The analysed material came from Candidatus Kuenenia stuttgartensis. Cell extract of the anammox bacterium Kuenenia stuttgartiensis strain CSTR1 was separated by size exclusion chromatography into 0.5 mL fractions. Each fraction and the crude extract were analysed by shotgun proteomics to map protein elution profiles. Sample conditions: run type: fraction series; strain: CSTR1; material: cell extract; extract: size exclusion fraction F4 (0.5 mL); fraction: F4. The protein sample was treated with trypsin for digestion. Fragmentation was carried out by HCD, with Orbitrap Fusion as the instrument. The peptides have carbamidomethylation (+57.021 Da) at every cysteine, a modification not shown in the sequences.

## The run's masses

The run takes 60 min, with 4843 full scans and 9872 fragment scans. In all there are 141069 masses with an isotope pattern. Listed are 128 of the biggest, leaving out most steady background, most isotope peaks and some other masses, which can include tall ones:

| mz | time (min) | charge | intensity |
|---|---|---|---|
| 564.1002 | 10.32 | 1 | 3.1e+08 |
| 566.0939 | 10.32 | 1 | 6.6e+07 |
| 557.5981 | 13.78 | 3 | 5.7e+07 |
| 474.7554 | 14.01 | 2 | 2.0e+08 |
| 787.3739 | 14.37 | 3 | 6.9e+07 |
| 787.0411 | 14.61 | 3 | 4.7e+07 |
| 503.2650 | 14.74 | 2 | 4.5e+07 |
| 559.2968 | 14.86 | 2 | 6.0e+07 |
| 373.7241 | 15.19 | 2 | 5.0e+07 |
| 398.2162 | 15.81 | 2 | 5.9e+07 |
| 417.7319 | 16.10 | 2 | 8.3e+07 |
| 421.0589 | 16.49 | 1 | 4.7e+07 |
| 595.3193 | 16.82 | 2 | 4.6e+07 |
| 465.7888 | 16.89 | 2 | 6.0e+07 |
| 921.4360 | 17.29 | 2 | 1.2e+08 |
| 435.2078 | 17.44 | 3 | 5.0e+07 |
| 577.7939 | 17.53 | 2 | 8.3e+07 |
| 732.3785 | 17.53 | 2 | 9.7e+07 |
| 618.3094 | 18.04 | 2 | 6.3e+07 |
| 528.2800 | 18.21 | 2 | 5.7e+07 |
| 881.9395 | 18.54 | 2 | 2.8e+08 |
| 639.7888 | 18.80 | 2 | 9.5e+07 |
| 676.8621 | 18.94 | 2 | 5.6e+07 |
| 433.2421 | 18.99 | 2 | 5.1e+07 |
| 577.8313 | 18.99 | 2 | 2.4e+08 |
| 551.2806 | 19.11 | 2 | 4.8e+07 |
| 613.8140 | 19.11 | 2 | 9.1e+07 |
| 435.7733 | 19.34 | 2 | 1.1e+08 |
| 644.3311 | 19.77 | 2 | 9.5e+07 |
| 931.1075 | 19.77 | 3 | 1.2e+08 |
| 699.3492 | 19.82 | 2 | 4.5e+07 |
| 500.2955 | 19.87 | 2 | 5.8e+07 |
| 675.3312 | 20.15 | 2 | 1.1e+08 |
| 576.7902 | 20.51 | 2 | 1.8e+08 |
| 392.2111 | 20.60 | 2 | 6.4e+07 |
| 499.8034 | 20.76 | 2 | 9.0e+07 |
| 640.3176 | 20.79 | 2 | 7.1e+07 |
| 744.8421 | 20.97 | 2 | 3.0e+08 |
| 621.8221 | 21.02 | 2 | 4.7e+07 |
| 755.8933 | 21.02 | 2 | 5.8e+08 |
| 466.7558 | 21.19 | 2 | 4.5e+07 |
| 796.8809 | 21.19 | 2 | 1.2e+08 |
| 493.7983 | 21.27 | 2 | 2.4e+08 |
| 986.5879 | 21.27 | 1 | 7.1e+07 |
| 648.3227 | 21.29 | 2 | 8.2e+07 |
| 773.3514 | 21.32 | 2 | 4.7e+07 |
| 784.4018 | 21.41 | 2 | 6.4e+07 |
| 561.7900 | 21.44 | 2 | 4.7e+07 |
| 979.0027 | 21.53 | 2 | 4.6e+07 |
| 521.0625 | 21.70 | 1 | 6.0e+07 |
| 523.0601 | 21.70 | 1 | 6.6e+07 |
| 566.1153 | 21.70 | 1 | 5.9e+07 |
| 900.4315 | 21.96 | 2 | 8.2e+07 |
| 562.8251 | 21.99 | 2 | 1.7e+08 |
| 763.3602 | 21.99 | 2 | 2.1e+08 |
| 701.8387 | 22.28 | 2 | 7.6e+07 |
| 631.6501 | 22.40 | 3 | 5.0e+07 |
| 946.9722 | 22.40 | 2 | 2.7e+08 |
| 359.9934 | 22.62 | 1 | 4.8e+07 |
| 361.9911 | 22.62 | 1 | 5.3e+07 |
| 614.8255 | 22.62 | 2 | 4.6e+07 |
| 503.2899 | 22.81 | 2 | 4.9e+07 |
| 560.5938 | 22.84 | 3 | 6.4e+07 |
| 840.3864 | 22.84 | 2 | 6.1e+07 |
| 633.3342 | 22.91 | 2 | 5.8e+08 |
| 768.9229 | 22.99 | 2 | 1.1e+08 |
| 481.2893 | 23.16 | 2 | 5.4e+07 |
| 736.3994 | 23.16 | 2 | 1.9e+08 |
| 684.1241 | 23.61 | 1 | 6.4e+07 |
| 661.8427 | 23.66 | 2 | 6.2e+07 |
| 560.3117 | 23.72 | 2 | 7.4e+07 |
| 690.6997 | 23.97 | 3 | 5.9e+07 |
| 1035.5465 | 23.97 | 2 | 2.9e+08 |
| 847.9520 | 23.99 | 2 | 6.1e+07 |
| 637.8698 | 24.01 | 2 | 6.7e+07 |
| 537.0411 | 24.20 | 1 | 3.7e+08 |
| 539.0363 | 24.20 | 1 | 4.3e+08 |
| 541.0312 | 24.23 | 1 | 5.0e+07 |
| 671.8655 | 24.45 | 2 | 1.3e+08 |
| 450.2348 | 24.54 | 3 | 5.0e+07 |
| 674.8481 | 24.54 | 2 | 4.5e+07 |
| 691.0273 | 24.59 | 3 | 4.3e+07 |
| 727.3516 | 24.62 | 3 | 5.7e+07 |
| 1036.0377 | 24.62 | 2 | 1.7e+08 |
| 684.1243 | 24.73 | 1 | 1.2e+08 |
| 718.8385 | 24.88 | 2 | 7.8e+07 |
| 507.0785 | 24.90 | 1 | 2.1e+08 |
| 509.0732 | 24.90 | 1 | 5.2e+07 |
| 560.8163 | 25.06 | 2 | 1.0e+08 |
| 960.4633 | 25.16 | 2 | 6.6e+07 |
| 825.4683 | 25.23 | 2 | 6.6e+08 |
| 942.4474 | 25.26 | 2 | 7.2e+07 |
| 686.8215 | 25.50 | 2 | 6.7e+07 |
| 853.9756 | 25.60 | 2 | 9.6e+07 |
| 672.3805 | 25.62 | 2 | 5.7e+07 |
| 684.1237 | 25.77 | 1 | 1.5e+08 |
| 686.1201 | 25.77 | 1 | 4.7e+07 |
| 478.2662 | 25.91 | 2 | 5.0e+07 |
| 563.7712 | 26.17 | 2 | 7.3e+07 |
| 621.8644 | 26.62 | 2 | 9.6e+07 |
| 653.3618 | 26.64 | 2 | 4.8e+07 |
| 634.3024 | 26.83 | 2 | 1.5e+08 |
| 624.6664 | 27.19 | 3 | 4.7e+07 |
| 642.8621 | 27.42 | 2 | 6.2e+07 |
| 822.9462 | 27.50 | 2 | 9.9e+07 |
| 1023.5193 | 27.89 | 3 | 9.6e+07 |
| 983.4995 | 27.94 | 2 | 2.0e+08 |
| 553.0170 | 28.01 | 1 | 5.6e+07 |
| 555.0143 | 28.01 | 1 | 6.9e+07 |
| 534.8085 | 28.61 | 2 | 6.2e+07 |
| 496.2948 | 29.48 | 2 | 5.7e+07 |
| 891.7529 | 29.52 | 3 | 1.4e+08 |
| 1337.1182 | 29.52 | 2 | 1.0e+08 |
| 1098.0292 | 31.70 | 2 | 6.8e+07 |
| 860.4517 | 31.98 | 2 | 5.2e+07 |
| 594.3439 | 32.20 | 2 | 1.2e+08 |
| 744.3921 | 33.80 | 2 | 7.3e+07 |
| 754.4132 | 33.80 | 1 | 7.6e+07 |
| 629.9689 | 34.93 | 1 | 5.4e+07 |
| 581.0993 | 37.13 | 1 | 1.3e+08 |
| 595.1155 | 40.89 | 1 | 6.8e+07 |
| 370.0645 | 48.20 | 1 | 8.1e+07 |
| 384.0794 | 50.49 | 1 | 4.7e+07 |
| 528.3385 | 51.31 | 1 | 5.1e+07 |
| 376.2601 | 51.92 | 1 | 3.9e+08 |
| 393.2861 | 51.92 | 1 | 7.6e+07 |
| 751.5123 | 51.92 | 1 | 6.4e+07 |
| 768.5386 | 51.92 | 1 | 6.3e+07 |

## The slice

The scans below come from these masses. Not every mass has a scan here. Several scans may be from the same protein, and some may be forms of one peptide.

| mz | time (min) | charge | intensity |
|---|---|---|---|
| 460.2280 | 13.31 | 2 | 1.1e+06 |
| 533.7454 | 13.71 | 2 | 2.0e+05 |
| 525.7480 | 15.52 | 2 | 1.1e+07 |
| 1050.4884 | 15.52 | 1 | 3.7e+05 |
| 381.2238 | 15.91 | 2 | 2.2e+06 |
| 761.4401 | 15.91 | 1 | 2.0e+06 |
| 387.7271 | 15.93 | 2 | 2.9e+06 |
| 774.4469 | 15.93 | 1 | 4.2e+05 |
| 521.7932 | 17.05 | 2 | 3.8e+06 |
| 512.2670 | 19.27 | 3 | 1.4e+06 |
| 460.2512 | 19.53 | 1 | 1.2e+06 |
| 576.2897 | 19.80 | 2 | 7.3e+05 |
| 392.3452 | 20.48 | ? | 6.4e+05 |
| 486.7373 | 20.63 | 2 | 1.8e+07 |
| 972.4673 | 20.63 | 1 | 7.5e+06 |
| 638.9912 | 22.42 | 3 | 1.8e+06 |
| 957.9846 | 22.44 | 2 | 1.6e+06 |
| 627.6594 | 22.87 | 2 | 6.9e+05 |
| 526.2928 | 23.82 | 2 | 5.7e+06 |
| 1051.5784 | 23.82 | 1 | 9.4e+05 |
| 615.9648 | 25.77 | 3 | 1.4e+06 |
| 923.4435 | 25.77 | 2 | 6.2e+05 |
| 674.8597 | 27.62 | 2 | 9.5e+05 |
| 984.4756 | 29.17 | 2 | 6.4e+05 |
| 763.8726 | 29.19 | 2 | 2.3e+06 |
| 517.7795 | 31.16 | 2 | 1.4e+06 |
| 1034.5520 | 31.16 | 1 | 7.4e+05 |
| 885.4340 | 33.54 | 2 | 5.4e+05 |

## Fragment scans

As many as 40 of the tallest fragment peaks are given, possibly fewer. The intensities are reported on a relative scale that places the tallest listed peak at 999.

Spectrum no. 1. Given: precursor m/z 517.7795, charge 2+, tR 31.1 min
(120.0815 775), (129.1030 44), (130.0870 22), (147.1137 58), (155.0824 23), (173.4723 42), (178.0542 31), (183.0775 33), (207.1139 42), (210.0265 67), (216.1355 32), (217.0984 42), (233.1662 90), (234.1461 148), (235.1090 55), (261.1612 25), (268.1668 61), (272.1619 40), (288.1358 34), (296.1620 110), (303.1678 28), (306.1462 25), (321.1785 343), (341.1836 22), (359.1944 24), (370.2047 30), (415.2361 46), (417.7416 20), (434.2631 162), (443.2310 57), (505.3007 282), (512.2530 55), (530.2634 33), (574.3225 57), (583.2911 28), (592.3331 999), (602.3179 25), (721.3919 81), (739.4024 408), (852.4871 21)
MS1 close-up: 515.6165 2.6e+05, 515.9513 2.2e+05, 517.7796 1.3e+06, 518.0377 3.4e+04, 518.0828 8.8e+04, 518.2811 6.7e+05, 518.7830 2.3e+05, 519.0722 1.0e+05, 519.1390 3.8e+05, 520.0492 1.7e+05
Sequence: [-17.0265]-QALFSALSSK
Chance of being right: 0.99
Also possible: -
Source protein: Large ribosomal subunit protein uL4 (rplD, Q1Q137, Kuenenia stuttgartiensis)
Interpreted peaks:
- Imm-F, 120.08
- y1-H2O, 129.10
- y1-NH3, 130.09
- y1, 147.11
- a2, 155.08
- b2, 183.08
- internal-FS-CO, 207.11
- y2-H2O, 216.14
- internal-FS-H2O, 217.10
- internal-LF-CO, 233.17
- y2, 234.15
- internal-FS, 235.11
- internal-LF, 261.16
- a3, 268.17
- internal-SAL, 272.16
- internal-FSA-H2O, 288.14
- b3, 296.16
- y3-H2O, 303.17
- internal-FSA, 306.15
- y3, 321.18
- internal-SALS, 359.19
- y7 2+, 370.20
- a4, 415.24
- y8-H2O 2+, 417.74
- y4, 434.26
- b4, 443.23
- y5, 505.30
- b5-H2O, 512.25
- b5, 530.26
- y6-H2O, 574.32
- b6-H2O, 583.29
- y6, 592.33
- y7-H2O, 721.39
- y7, 739.40
- y8, 852.49

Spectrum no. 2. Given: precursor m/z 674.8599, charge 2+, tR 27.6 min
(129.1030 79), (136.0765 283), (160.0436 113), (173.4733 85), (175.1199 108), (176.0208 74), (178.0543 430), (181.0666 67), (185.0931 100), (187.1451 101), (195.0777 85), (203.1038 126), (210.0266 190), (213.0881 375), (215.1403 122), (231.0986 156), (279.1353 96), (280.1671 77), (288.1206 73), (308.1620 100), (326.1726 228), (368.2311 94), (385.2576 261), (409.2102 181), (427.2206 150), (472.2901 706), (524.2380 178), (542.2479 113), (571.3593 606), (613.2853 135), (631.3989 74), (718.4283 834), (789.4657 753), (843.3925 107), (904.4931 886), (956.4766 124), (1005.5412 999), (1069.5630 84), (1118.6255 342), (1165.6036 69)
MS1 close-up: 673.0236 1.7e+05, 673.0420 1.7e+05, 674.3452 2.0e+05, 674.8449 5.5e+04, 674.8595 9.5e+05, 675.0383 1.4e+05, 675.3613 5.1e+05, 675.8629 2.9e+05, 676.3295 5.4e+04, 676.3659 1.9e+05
Sequence: ETLTDAFVSPIR
Chance of being right: 0.99
Also possible: -
Source protein: Putative ATP-binding protein Wzt of ABC-transporter involved in LPS biosynthesis (wzt, Q1Q6Z5, Kuenenia stuttgartiensis)
Interpreted peaks:
- y1, 175.12
- internal-SP, 185.09
- internal-TL-CO, 187.15
- a2, 203.10
- b2-H2O, 213.09
- internal-TL, 215.14
- b2, 231.10
- internal-TDA, 288.12
- b3-H2O, 326.17
- y3-NH3, 368.23
- y3, 385.26
- b4-H2O, 427.22
- y4, 472.29
- b5-H2O, 542.25
- y5, 571.36
- b6-H2O, 613.29
- y6, 718.43
- y7, 789.47
- y8, 904.49
- y9, 1005.54
- y10, 1118.63

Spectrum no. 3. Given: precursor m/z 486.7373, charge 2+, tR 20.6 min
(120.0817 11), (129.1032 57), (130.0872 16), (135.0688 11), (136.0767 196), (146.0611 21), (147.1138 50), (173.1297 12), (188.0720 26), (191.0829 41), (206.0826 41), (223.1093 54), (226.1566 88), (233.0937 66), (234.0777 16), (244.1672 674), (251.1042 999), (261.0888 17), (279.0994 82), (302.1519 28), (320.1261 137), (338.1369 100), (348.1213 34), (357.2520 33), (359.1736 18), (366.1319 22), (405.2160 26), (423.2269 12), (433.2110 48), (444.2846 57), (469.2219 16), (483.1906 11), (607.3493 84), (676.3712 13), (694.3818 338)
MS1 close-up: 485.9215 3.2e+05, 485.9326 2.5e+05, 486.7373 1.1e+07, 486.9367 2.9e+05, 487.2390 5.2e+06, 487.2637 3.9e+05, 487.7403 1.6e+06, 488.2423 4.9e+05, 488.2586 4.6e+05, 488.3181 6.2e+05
Sequence: DYSYSIPK
Chance of being right: 0.99
Also possible: -
Source protein: Large ribosomal subunit protein uL4 (rplD, Q1Q137, Kuenenia stuttgartiensis)
Interpreted peaks:
- y1-H2O, 129.10
- y1-NH3, 130.09
- Imm-Y, 136.08
- y1, 147.11
- y2-H2O, 226.16
- y2, 244.17
- a2, 251.10
- b2-H2O, 261.09
- b2, 279.10
- a3, 338.14
- b3-H2O, 348.12
- y3, 357.25
- b3, 366.13
- y4, 444.28
- y5, 607.35
- y6-H2O, 676.37
- y6, 694.38

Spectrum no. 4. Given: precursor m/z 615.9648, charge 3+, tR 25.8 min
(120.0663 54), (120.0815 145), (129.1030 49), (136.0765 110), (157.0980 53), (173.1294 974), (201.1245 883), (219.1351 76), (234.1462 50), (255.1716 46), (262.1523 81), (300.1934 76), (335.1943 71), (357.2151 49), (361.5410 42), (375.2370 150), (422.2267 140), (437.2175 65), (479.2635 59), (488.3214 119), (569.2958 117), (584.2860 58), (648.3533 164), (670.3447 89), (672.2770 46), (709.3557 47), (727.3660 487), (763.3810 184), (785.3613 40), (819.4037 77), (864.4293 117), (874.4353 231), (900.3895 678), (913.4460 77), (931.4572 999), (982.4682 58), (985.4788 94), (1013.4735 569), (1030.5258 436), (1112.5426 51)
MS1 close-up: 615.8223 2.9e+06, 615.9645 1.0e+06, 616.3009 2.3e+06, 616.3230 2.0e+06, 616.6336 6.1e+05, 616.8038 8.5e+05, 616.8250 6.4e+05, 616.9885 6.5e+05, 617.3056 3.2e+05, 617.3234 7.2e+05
Sequence: LDIHPGEGYTDCLLSR
Chance of being right: 0.99
Also possible: -
Source protein: Putative ATP-binding protein Wzt of ABC-transporter involved in LPS biosynthesis (wzt, Q1Q6Z5, Kuenenia stuttgartiensis)
Interpreted peaks:
- Imm-Y, 136.08
- a2, 201.12
- y2, 262.15
- y3, 375.24
- b4, 479.26
- y4, 488.32
- y5, 648.35
- y6, 763.38
- b8, 819.40
- y7, 864.43
- b9, 982.47

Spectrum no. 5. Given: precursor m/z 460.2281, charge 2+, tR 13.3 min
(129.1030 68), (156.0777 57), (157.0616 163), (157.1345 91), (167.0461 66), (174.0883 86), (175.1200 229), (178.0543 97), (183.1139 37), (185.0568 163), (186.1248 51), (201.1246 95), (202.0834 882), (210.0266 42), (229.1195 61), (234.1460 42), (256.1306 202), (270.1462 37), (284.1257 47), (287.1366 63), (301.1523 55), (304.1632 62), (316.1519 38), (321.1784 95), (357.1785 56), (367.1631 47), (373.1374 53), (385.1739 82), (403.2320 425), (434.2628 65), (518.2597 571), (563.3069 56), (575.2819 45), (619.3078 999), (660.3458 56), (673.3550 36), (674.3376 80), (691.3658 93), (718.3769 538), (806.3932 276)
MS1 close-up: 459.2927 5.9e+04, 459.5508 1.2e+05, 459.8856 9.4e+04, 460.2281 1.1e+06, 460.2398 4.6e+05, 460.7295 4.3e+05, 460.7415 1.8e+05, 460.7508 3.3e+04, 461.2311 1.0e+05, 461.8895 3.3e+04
Sequence: SNVTDVER
Chance of being right: 0.99
Also possible: -
Source protein: a variant or close relative of Hydrazine dehydrogenase (kustc0694, Q1PW30, Kuenenia stuttgartiensis)
Interpreted peaks:
- a2, 174.09
- y1, 175.12
- internal-VT-H2O, 183.11
- b2-NH3, 185.06
- internal-VT, 201.12
- b2, 202.08
- internal-VE, 229.12
- b3-NH3, 284.13
- y2-NH3, 287.14
- b3, 301.15
- y2, 304.16
- internal-VTD, 316.15
- b4-NH3, 385.17
- y3, 403.23
- y4, 518.26
- y5, 619.31
- y6, 718.38

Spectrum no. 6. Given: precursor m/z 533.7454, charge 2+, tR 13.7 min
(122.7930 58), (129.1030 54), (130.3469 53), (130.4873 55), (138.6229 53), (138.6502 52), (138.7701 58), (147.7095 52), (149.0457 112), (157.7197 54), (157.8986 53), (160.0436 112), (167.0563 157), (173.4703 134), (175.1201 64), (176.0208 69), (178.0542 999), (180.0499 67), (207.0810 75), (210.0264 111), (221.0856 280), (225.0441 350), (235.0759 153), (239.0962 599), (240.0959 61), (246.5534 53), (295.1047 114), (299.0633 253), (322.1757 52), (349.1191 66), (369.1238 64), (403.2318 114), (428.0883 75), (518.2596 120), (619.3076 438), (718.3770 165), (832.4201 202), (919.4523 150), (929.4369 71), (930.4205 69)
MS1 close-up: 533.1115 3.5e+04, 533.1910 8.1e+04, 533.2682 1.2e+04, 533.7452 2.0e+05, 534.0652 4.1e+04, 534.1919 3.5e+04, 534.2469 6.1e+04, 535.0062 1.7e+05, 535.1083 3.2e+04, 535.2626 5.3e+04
Relative to scan 5, the neutral mass is about 147.03 Da heavier. Recurring here: scan 5's y1, y3, y4, y5 and y6. Shifted by that mass: that scan's b2 to 349.12 (b3 here).
Sequence: M[+15.9949]SNVTDVER
Chance of being right: 0.99
Also possible: -
Source protein: a variant or close relative of Hydrazine dehydrogenase (kustc0694, Q1PW30, Kuenenia stuttgartiensis)
Interpreted peaks:
- y1, 175.12
- a2, 207.08
- b2, 235.08
- b3, 349.12
- y3, 403.23
- y4, 518.26
- y5, 619.31
- y6, 718.38
- y7, 832.42
- y8, 919.45

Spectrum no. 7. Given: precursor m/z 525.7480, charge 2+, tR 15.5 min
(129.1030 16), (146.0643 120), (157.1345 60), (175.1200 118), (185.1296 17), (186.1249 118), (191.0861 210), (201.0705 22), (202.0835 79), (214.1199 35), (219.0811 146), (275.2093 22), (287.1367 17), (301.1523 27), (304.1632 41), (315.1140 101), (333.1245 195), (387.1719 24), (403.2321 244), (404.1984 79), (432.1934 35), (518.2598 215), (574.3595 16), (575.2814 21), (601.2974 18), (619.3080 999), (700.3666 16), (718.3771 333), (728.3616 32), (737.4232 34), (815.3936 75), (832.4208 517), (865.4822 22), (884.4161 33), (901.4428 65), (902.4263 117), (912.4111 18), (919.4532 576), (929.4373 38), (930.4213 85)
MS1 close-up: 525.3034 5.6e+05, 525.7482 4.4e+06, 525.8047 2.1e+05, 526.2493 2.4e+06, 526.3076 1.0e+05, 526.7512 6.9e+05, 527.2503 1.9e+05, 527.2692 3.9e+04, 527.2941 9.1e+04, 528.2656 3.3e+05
Compared with scan 6, the neutral mass is about 15.99 Da lighter. Recurring here: scan 6's y1, y3, y4, y5, y6, y7 and y8. Shifted by that mass: that scan's b2 to 219.08, b3 to 333.12.
Sequence: MSNVTDVER
Chance of being right: 0.99
Also possible: -
Source protein: a variant or close relative of Hydrazine dehydrogenase (kustc0694, Q1PW30, Kuenenia stuttgartiensis)
Interpreted peaks:
- y1, 175.12
- internal-NV-CO, 186.12
- a2, 191.09
- b2-H2O, 201.07
- internal-SN, 202.08
- internal-NV, 214.12
- b2, 219.08
- y2-NH3, 287.14
- y5-H2O 2+, 301.15
- y2, 304.16
- b3-H2O, 315.11
- b3, 333.12
- y3, 403.23
- a4, 404.20
- b4, 432.19
- y4, 518.26
- y5-H2O, 601.30
- y5, 619.31
- y6-H2O, 700.37
- y6, 718.38
- y7-NH3, 815.39
- y7, 832.42
- y8-H2O, 901.44
- y8-NH3, 902.43
- y8, 919.45

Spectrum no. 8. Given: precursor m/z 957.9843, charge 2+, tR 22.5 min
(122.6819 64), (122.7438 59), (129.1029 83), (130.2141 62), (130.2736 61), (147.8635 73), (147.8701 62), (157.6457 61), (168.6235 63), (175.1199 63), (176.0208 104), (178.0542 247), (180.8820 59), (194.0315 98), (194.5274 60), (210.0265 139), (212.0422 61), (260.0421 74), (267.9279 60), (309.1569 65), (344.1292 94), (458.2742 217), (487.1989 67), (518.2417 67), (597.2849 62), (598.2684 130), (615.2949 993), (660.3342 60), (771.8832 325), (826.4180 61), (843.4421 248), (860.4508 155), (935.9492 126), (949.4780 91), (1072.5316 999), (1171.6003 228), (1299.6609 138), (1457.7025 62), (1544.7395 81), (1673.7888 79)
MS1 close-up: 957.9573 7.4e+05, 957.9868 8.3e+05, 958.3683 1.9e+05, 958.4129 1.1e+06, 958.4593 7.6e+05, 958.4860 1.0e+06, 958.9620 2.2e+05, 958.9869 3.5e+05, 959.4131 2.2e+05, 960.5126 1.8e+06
Sequence: KIENMQVPDSISDSPVR
Chance of being right: 0.99
Also possible: -
Source protein: Large ribosomal subunit protein uL4 (rplD, Q1Q137, Kuenenia stuttgartiensis)
Interpreted peaks:
- y1, 175.12
- y4, 458.27
- y6, 660.33
- b7-NH3, 826.42
- b7, 843.44
- y8, 860.45
- p-NH3 2+, 949.48
- y10, 1072.53
- y11, 1171.60
- y12, 1299.66
- b13, 1457.70
- b14, 1544.74
- y15, 1673.79

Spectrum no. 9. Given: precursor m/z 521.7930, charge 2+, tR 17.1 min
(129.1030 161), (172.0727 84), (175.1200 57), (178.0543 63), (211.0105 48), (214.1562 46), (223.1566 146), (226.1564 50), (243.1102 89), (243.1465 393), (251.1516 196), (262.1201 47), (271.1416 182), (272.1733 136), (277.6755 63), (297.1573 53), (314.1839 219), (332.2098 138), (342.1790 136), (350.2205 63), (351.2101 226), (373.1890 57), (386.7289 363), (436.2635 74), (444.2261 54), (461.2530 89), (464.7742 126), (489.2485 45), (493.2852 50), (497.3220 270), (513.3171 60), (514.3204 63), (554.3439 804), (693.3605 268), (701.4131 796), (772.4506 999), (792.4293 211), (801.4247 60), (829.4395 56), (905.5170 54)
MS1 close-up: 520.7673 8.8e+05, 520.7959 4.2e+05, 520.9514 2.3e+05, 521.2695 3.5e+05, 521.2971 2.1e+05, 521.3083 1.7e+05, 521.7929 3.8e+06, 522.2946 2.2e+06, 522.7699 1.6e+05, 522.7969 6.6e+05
Sequence: GGGVAFGPKPR
Chance of being right: 0.99
Also possible: -
Source protein: Large ribosomal subunit protein uL4 (rplD, Q1Q137, Kuenenia stuttgartiensis)
Interpreted peaks:
- b3, 172.07
- y1, 175.12
- internal-PK, 226.16
- a4, 243.15
- b4, 271.14
- y2, 272.17
- y5 2+, 277.68
- a5, 314.18
- b5, 342.18
- y6 2+, 351.21
- internal-AFGP, 373.19
- y7 2+, 386.73
- y8 2+, 436.26
- a6, 461.25
- y9 2+, 464.77
- b6, 489.25
- y10 2+, 493.29
- y4, 497.32
- y5, 554.34
- y6, 701.41
- y7, 772.45

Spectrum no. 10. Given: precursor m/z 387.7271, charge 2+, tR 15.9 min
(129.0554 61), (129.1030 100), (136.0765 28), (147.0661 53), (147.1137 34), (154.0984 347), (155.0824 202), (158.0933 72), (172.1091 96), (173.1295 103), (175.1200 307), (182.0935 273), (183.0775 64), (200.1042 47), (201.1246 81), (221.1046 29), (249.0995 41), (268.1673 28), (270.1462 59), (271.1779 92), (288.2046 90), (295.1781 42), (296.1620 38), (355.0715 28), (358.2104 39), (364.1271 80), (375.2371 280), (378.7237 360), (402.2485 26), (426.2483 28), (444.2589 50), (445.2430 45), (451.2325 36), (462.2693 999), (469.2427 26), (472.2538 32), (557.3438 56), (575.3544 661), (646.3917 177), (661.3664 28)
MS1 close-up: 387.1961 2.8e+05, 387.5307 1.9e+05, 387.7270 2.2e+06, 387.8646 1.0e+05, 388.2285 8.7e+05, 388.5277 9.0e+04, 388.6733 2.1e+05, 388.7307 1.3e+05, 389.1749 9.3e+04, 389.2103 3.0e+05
Sequence: QALSSLR
Chance of being right: 0.99
Also possible: -
Source protein: Large ribosomal subunit protein uL4 (rplD, Q1Q137, Kuenenia stuttgartiensis)
Interpreted peaks:
- y1-NH3, 158.09
- a2, 172.11
- internal-LS-CO, 173.13
- y1, 175.12
- b2-H2O, 182.09
- b2-NH3, 183.08
- b2, 200.10
- internal-LS, 201.12
- y2-NH3, 271.18
- y2, 288.20
- b3-H2O, 295.18
- b3-NH3, 296.16
- y3-NH3, 358.21
- y3, 375.24
- p-H2O 2+, 378.72
- y4-H2O, 444.26
- y4-NH3, 445.24
- y4, 462.27
- b5-H2O, 469.24
- y5-H2O, 557.34
- y5, 575.35
- y6, 646.39

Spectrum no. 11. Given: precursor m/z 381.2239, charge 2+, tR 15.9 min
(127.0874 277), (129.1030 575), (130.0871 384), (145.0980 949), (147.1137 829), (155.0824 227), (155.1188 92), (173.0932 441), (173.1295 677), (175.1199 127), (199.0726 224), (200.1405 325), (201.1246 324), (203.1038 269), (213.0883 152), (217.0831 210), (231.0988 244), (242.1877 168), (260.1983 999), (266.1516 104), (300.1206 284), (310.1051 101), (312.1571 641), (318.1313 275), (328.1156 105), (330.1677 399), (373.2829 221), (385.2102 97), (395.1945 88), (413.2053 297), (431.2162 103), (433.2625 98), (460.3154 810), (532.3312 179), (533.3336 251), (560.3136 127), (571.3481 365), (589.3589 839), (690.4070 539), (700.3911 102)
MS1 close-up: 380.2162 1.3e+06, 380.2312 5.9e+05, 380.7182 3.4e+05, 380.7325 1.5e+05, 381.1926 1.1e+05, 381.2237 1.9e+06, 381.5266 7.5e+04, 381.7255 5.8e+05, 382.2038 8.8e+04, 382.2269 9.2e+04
Sequence: ATESLLK
Chance of being right: 0.95
Also possible: -
Source protein: Large ribosomal subunit protein uL4 (rplD, Q1Q137, Kuenenia stuttgartiensis)
Interpreted peaks:
- y1-H2O, 129.10
- y1-NH3, 130.09
- a2, 145.10
- y1, 147.11
- b2-H2O, 155.08
- b2, 173.09
- internal-SL-CO, 173.13
- internal-ES-H2O, 199.07
- internal-SL, 201.12
- internal-TE-CO, 203.10
- internal-TE-H2O, 213.09
- internal-ES, 217.08
- internal-TE, 231.10
- y2-H2O, 242.19
- y2, 260.20
- internal-TES-H2O, 300.12
- internal-ESL-H2O, 312.16
- internal-TES, 318.13
- internal-ESL, 330.17
- y3, 373.28
- internal-TESL, 431.22
- y4, 460.32
- y5-H2O, 571.35
- y5, 589.36
- y6, 690.41

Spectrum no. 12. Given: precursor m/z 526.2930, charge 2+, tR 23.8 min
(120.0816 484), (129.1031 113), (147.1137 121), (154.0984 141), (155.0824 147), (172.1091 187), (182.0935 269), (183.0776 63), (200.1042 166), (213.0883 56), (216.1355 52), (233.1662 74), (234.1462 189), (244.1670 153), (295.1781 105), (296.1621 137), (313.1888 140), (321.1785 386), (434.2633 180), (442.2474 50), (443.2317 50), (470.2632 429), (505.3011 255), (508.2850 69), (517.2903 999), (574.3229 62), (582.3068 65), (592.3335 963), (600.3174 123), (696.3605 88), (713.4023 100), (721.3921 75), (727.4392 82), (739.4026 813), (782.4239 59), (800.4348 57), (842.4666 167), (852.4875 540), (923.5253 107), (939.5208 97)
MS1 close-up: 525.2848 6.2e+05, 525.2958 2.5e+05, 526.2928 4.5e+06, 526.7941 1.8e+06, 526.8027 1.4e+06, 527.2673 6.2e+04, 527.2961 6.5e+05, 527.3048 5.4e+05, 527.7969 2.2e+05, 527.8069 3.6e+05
Against scan 1, the neutral mass is about 17.03 Da heavier. The peaks in common include that scan's y1, y2, y3, y4, y5, y6, y7 and y8. Moved by the same mass: scan 1's b2 to 200.10, b3 to 313.19.
Sequence: QALFSALSSK
Chance of being right: 0.99
Also possible: -
Source protein: Large ribosomal subunit protein uL4 (rplD, Q1Q137, Kuenenia stuttgartiensis)
Interpreted peaks:
- Imm-F, 120.08
- y1-H2O, 129.10
- y1, 147.11
- a2, 172.11
- b2-H2O, 182.09
- b2-NH3, 183.08
- b2, 200.10
- y2-H2O, 216.14
- y2, 234.15
- b3-H2O, 295.18
- b3-NH3, 296.16
- b3, 313.19
- y3, 321.18
- y4, 434.26
- b4-H2O, 442.25
- b4-NH3, 443.23
- y5, 505.30
- p-H2O 2+, 517.29
- y6-H2O, 574.32
- y6, 592.33
- b6-H2O, 600.32
- b7-H2O, 713.40
- y7-H2O, 721.39
- y7, 739.40
- b8-H2O, 800.43
- y8, 852.49
- y9, 923.53
Another precursor seems to contribute: LPDLEQIPK, charge 2, m/z 526.80; its peaks: y2 244.17, b6 696.36, y6 727.44, y7 842.47, y8 939.52

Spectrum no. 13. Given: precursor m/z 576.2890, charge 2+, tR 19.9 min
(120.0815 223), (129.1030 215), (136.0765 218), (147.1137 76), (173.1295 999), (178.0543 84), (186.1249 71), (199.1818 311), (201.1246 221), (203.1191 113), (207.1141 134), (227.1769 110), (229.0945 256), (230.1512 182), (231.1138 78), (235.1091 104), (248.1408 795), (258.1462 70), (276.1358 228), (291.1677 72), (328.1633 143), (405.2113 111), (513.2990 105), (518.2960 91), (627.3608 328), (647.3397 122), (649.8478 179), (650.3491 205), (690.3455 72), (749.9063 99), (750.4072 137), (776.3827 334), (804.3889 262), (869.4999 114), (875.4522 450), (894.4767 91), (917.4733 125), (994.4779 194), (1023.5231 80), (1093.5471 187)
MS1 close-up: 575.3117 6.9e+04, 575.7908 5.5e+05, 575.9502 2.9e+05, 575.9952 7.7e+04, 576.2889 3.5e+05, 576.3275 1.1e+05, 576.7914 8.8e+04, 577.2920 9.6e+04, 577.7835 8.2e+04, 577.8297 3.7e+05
Sequence: AYINETDLGR
Chance of being right: 0.75
Also possible: -
Source protein: Uncharacterized protein (kuste4508, Q1Q5I8, Kuenenia stuttgartiensis), if the peptide is right
Interpreted peaks:
- Imm-Y, 136.08
- a2, 207.11
- b2, 235.11
- y6, 690.35
- y7, 804.39
- y8, 917.47

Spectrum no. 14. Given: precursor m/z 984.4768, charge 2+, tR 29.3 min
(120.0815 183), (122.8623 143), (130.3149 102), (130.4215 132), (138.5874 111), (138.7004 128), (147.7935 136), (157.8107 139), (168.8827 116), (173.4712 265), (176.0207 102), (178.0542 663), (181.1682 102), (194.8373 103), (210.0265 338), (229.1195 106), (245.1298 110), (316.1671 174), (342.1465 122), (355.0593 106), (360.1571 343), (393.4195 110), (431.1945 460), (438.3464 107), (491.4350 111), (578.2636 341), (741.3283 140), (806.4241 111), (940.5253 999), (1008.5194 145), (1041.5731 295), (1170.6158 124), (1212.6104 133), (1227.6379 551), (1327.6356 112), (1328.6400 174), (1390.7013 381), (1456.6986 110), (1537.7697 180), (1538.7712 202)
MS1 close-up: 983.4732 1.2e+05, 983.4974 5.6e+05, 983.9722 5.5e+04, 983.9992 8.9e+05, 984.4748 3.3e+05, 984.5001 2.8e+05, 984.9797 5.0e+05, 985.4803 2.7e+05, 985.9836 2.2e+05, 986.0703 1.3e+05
Sequence: DPFAFYGETPPNSASIVR
Chance of being right: 0.90
Also possible: -
Source protein: 1,4-alpha-glucan branching enzyme GlgB (glgB, Q1Q1D9, Kuenenia stuttgartiensis)
Interpreted peaks:
- Imm-F, 120.08
- internal-PF, 245.13
- internal-PFA, 316.17
- b3-H2O, 342.15
- b3, 360.16
- b4, 431.19
- b5, 578.26
- b6, 741.33
- y9, 940.53
- y10, 1041.57
- y11, 1170.62
- y12, 1227.64
- y13, 1390.70
- y14, 1537.77
- y14 isotope, 1538.77

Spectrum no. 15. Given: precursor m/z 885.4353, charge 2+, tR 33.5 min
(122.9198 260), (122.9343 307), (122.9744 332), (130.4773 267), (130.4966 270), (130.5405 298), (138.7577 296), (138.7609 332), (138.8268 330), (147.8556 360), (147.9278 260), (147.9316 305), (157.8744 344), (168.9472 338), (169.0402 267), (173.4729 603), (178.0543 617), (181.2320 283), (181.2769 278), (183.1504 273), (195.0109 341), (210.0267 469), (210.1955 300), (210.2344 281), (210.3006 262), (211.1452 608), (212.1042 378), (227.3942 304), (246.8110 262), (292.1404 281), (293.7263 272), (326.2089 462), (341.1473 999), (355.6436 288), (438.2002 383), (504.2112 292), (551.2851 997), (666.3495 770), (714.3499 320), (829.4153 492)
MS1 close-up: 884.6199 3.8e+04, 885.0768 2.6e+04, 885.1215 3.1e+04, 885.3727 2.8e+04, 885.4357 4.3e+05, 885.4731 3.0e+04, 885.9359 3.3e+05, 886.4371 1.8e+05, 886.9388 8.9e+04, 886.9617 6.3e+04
Sequence: HGIAYTANIDHMALDK
Chance of being right: 0.35
Also possible: -
Source protein: Cytochrome c-552/4 domain-containing protein (hao_1, A0A2C9CFB6, Kuenenia stuttgartiensis), if the peptide is right
Interpreted peaks:
- b7, 714.35

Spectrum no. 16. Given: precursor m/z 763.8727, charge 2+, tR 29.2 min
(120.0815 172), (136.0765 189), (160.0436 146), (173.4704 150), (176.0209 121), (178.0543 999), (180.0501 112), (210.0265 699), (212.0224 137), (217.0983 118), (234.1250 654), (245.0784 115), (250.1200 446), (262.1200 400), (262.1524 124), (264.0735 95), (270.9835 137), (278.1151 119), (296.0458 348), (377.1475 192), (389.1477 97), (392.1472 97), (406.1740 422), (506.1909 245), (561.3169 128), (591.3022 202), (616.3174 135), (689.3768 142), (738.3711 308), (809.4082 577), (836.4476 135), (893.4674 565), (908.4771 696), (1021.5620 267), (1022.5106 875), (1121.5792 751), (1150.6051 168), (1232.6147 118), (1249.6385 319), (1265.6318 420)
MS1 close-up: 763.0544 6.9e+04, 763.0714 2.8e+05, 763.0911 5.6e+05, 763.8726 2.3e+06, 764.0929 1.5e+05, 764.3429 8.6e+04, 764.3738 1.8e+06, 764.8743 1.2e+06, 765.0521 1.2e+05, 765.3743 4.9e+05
Sequence: NFDEIVAFSEVEK
Chance of being right: 0.99
Also possible: -
Source protein: Putative ATP-binding protein Wzt of ABC-transporter involved in LPS biosynthesis (wzt, Q1Q6Z5, Kuenenia stuttgartiensis)
Interpreted peaks:
- Imm-F, 120.08
- a2, 234.13
- b2, 262.12
- b3, 377.15
- internal-FDE, 392.15
- b4, 506.19
- y5, 591.30
- y6, 738.37
- y7, 809.41
- y8, 908.48
- y9, 1021.56
- y10, 1150.61
- y11, 1265.63
Another precursor seems to contribute: NYQVEGFQWLSR, charge 2, m/z 763.87; its peaks: y2 262.15, b2 278.12, b3 406.17, y4 561.32, y5 689.38, y6 836.45, y7 893.47, y8 1022.51, y9 1121.58, y10 1249.64

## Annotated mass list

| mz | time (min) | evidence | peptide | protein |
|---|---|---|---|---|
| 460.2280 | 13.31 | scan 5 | SNVTDVER | a variant or close relative of kustc0694 |
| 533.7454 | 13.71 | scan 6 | M[+15.9949]SNVTDVER | a variant or close relative of kustc0694 |
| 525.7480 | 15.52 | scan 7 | MSNVTDVER | a variant or close relative of kustc0694 |
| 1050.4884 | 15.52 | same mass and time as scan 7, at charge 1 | MSNVTDVER | a variant or close relative of kustc0694 |
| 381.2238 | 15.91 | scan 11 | ATESLLK | rplD |
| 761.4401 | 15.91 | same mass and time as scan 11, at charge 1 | ATESLLK | rplD |
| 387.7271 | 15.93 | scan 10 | QALSSLR | rplD |
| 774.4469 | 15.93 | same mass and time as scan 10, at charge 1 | QALSSLR | rplD |
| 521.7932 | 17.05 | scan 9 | GGGVAFGPKPR | rplD |
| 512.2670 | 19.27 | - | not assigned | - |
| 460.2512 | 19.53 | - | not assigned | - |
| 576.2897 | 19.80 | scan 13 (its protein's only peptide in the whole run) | AYINETDLGR (uncertain) | Uncharacterized protein (Q1Q5I8), if the peptide is right (rests on one peptide) |
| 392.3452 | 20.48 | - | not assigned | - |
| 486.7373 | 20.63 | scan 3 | DYSYSIPK | rplD |
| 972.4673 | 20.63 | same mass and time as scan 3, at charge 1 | DYSYSIPK | rplD |
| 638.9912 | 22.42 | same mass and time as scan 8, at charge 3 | KIENMQVPDSISDSPVR | rplD |
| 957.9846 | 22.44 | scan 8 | KIENMQVPDSISDSPVR | rplD |
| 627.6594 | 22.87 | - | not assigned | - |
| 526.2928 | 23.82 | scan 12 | QALFSALSSK | rplD |
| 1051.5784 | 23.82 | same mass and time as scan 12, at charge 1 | QALFSALSSK | rplD |
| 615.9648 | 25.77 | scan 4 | LDIHPGEGYTDCLLSR | wzt |
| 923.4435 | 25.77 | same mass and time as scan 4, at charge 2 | LDIHPGEGYTDCLLSR | wzt |
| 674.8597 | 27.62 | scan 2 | ETLTDAFVSPIR | wzt |
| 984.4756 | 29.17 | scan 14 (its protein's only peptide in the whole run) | DPFAFYGETPPNSASIVR | glgB (rests on one peptide) |
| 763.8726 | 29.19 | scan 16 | NFDEIVAFSEVEK | wzt |
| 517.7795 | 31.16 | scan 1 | [-17.0265]-QALFSALSSK | rplD |
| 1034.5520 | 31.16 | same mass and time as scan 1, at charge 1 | [-17.0265]-QALFSALSSK | rplD |
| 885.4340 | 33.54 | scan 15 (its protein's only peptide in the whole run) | HGIAYTANIDHMALDK (only a guess) | Cytochrome c-552/4 domain-containing protein (A0A2C9CFB6), if the peptide is right (rests on one peptide) |

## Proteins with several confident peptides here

- Scans 1, 3, 8, 9, 10, 11 and 12: 6 peptides of Large ribosomal subunit protein uL4 (rplD, Q1Q137, Kuenenia stuttgartiensis). These scans cover residues 12-28, 84-102, 107-116, 159-165 and 197-203 of its 203 residues.
- Scans 2, 4 and 16: 3 peptides of Putative ATP-binding protein Wzt of ABC-transporter involved in LPS biosynthesis (wzt, Q1Q6Z5, Kuenenia stuttgartiensis). These scans cover residues 29-40, 147-159 and 350-365 of its 439 residues.
- Scans 5, 6 and 7: 2 peptides of Hydrazine dehydrogenase (kustc0694, Q1PW30, Kuenenia stuttgartiensis) or of its close relatives.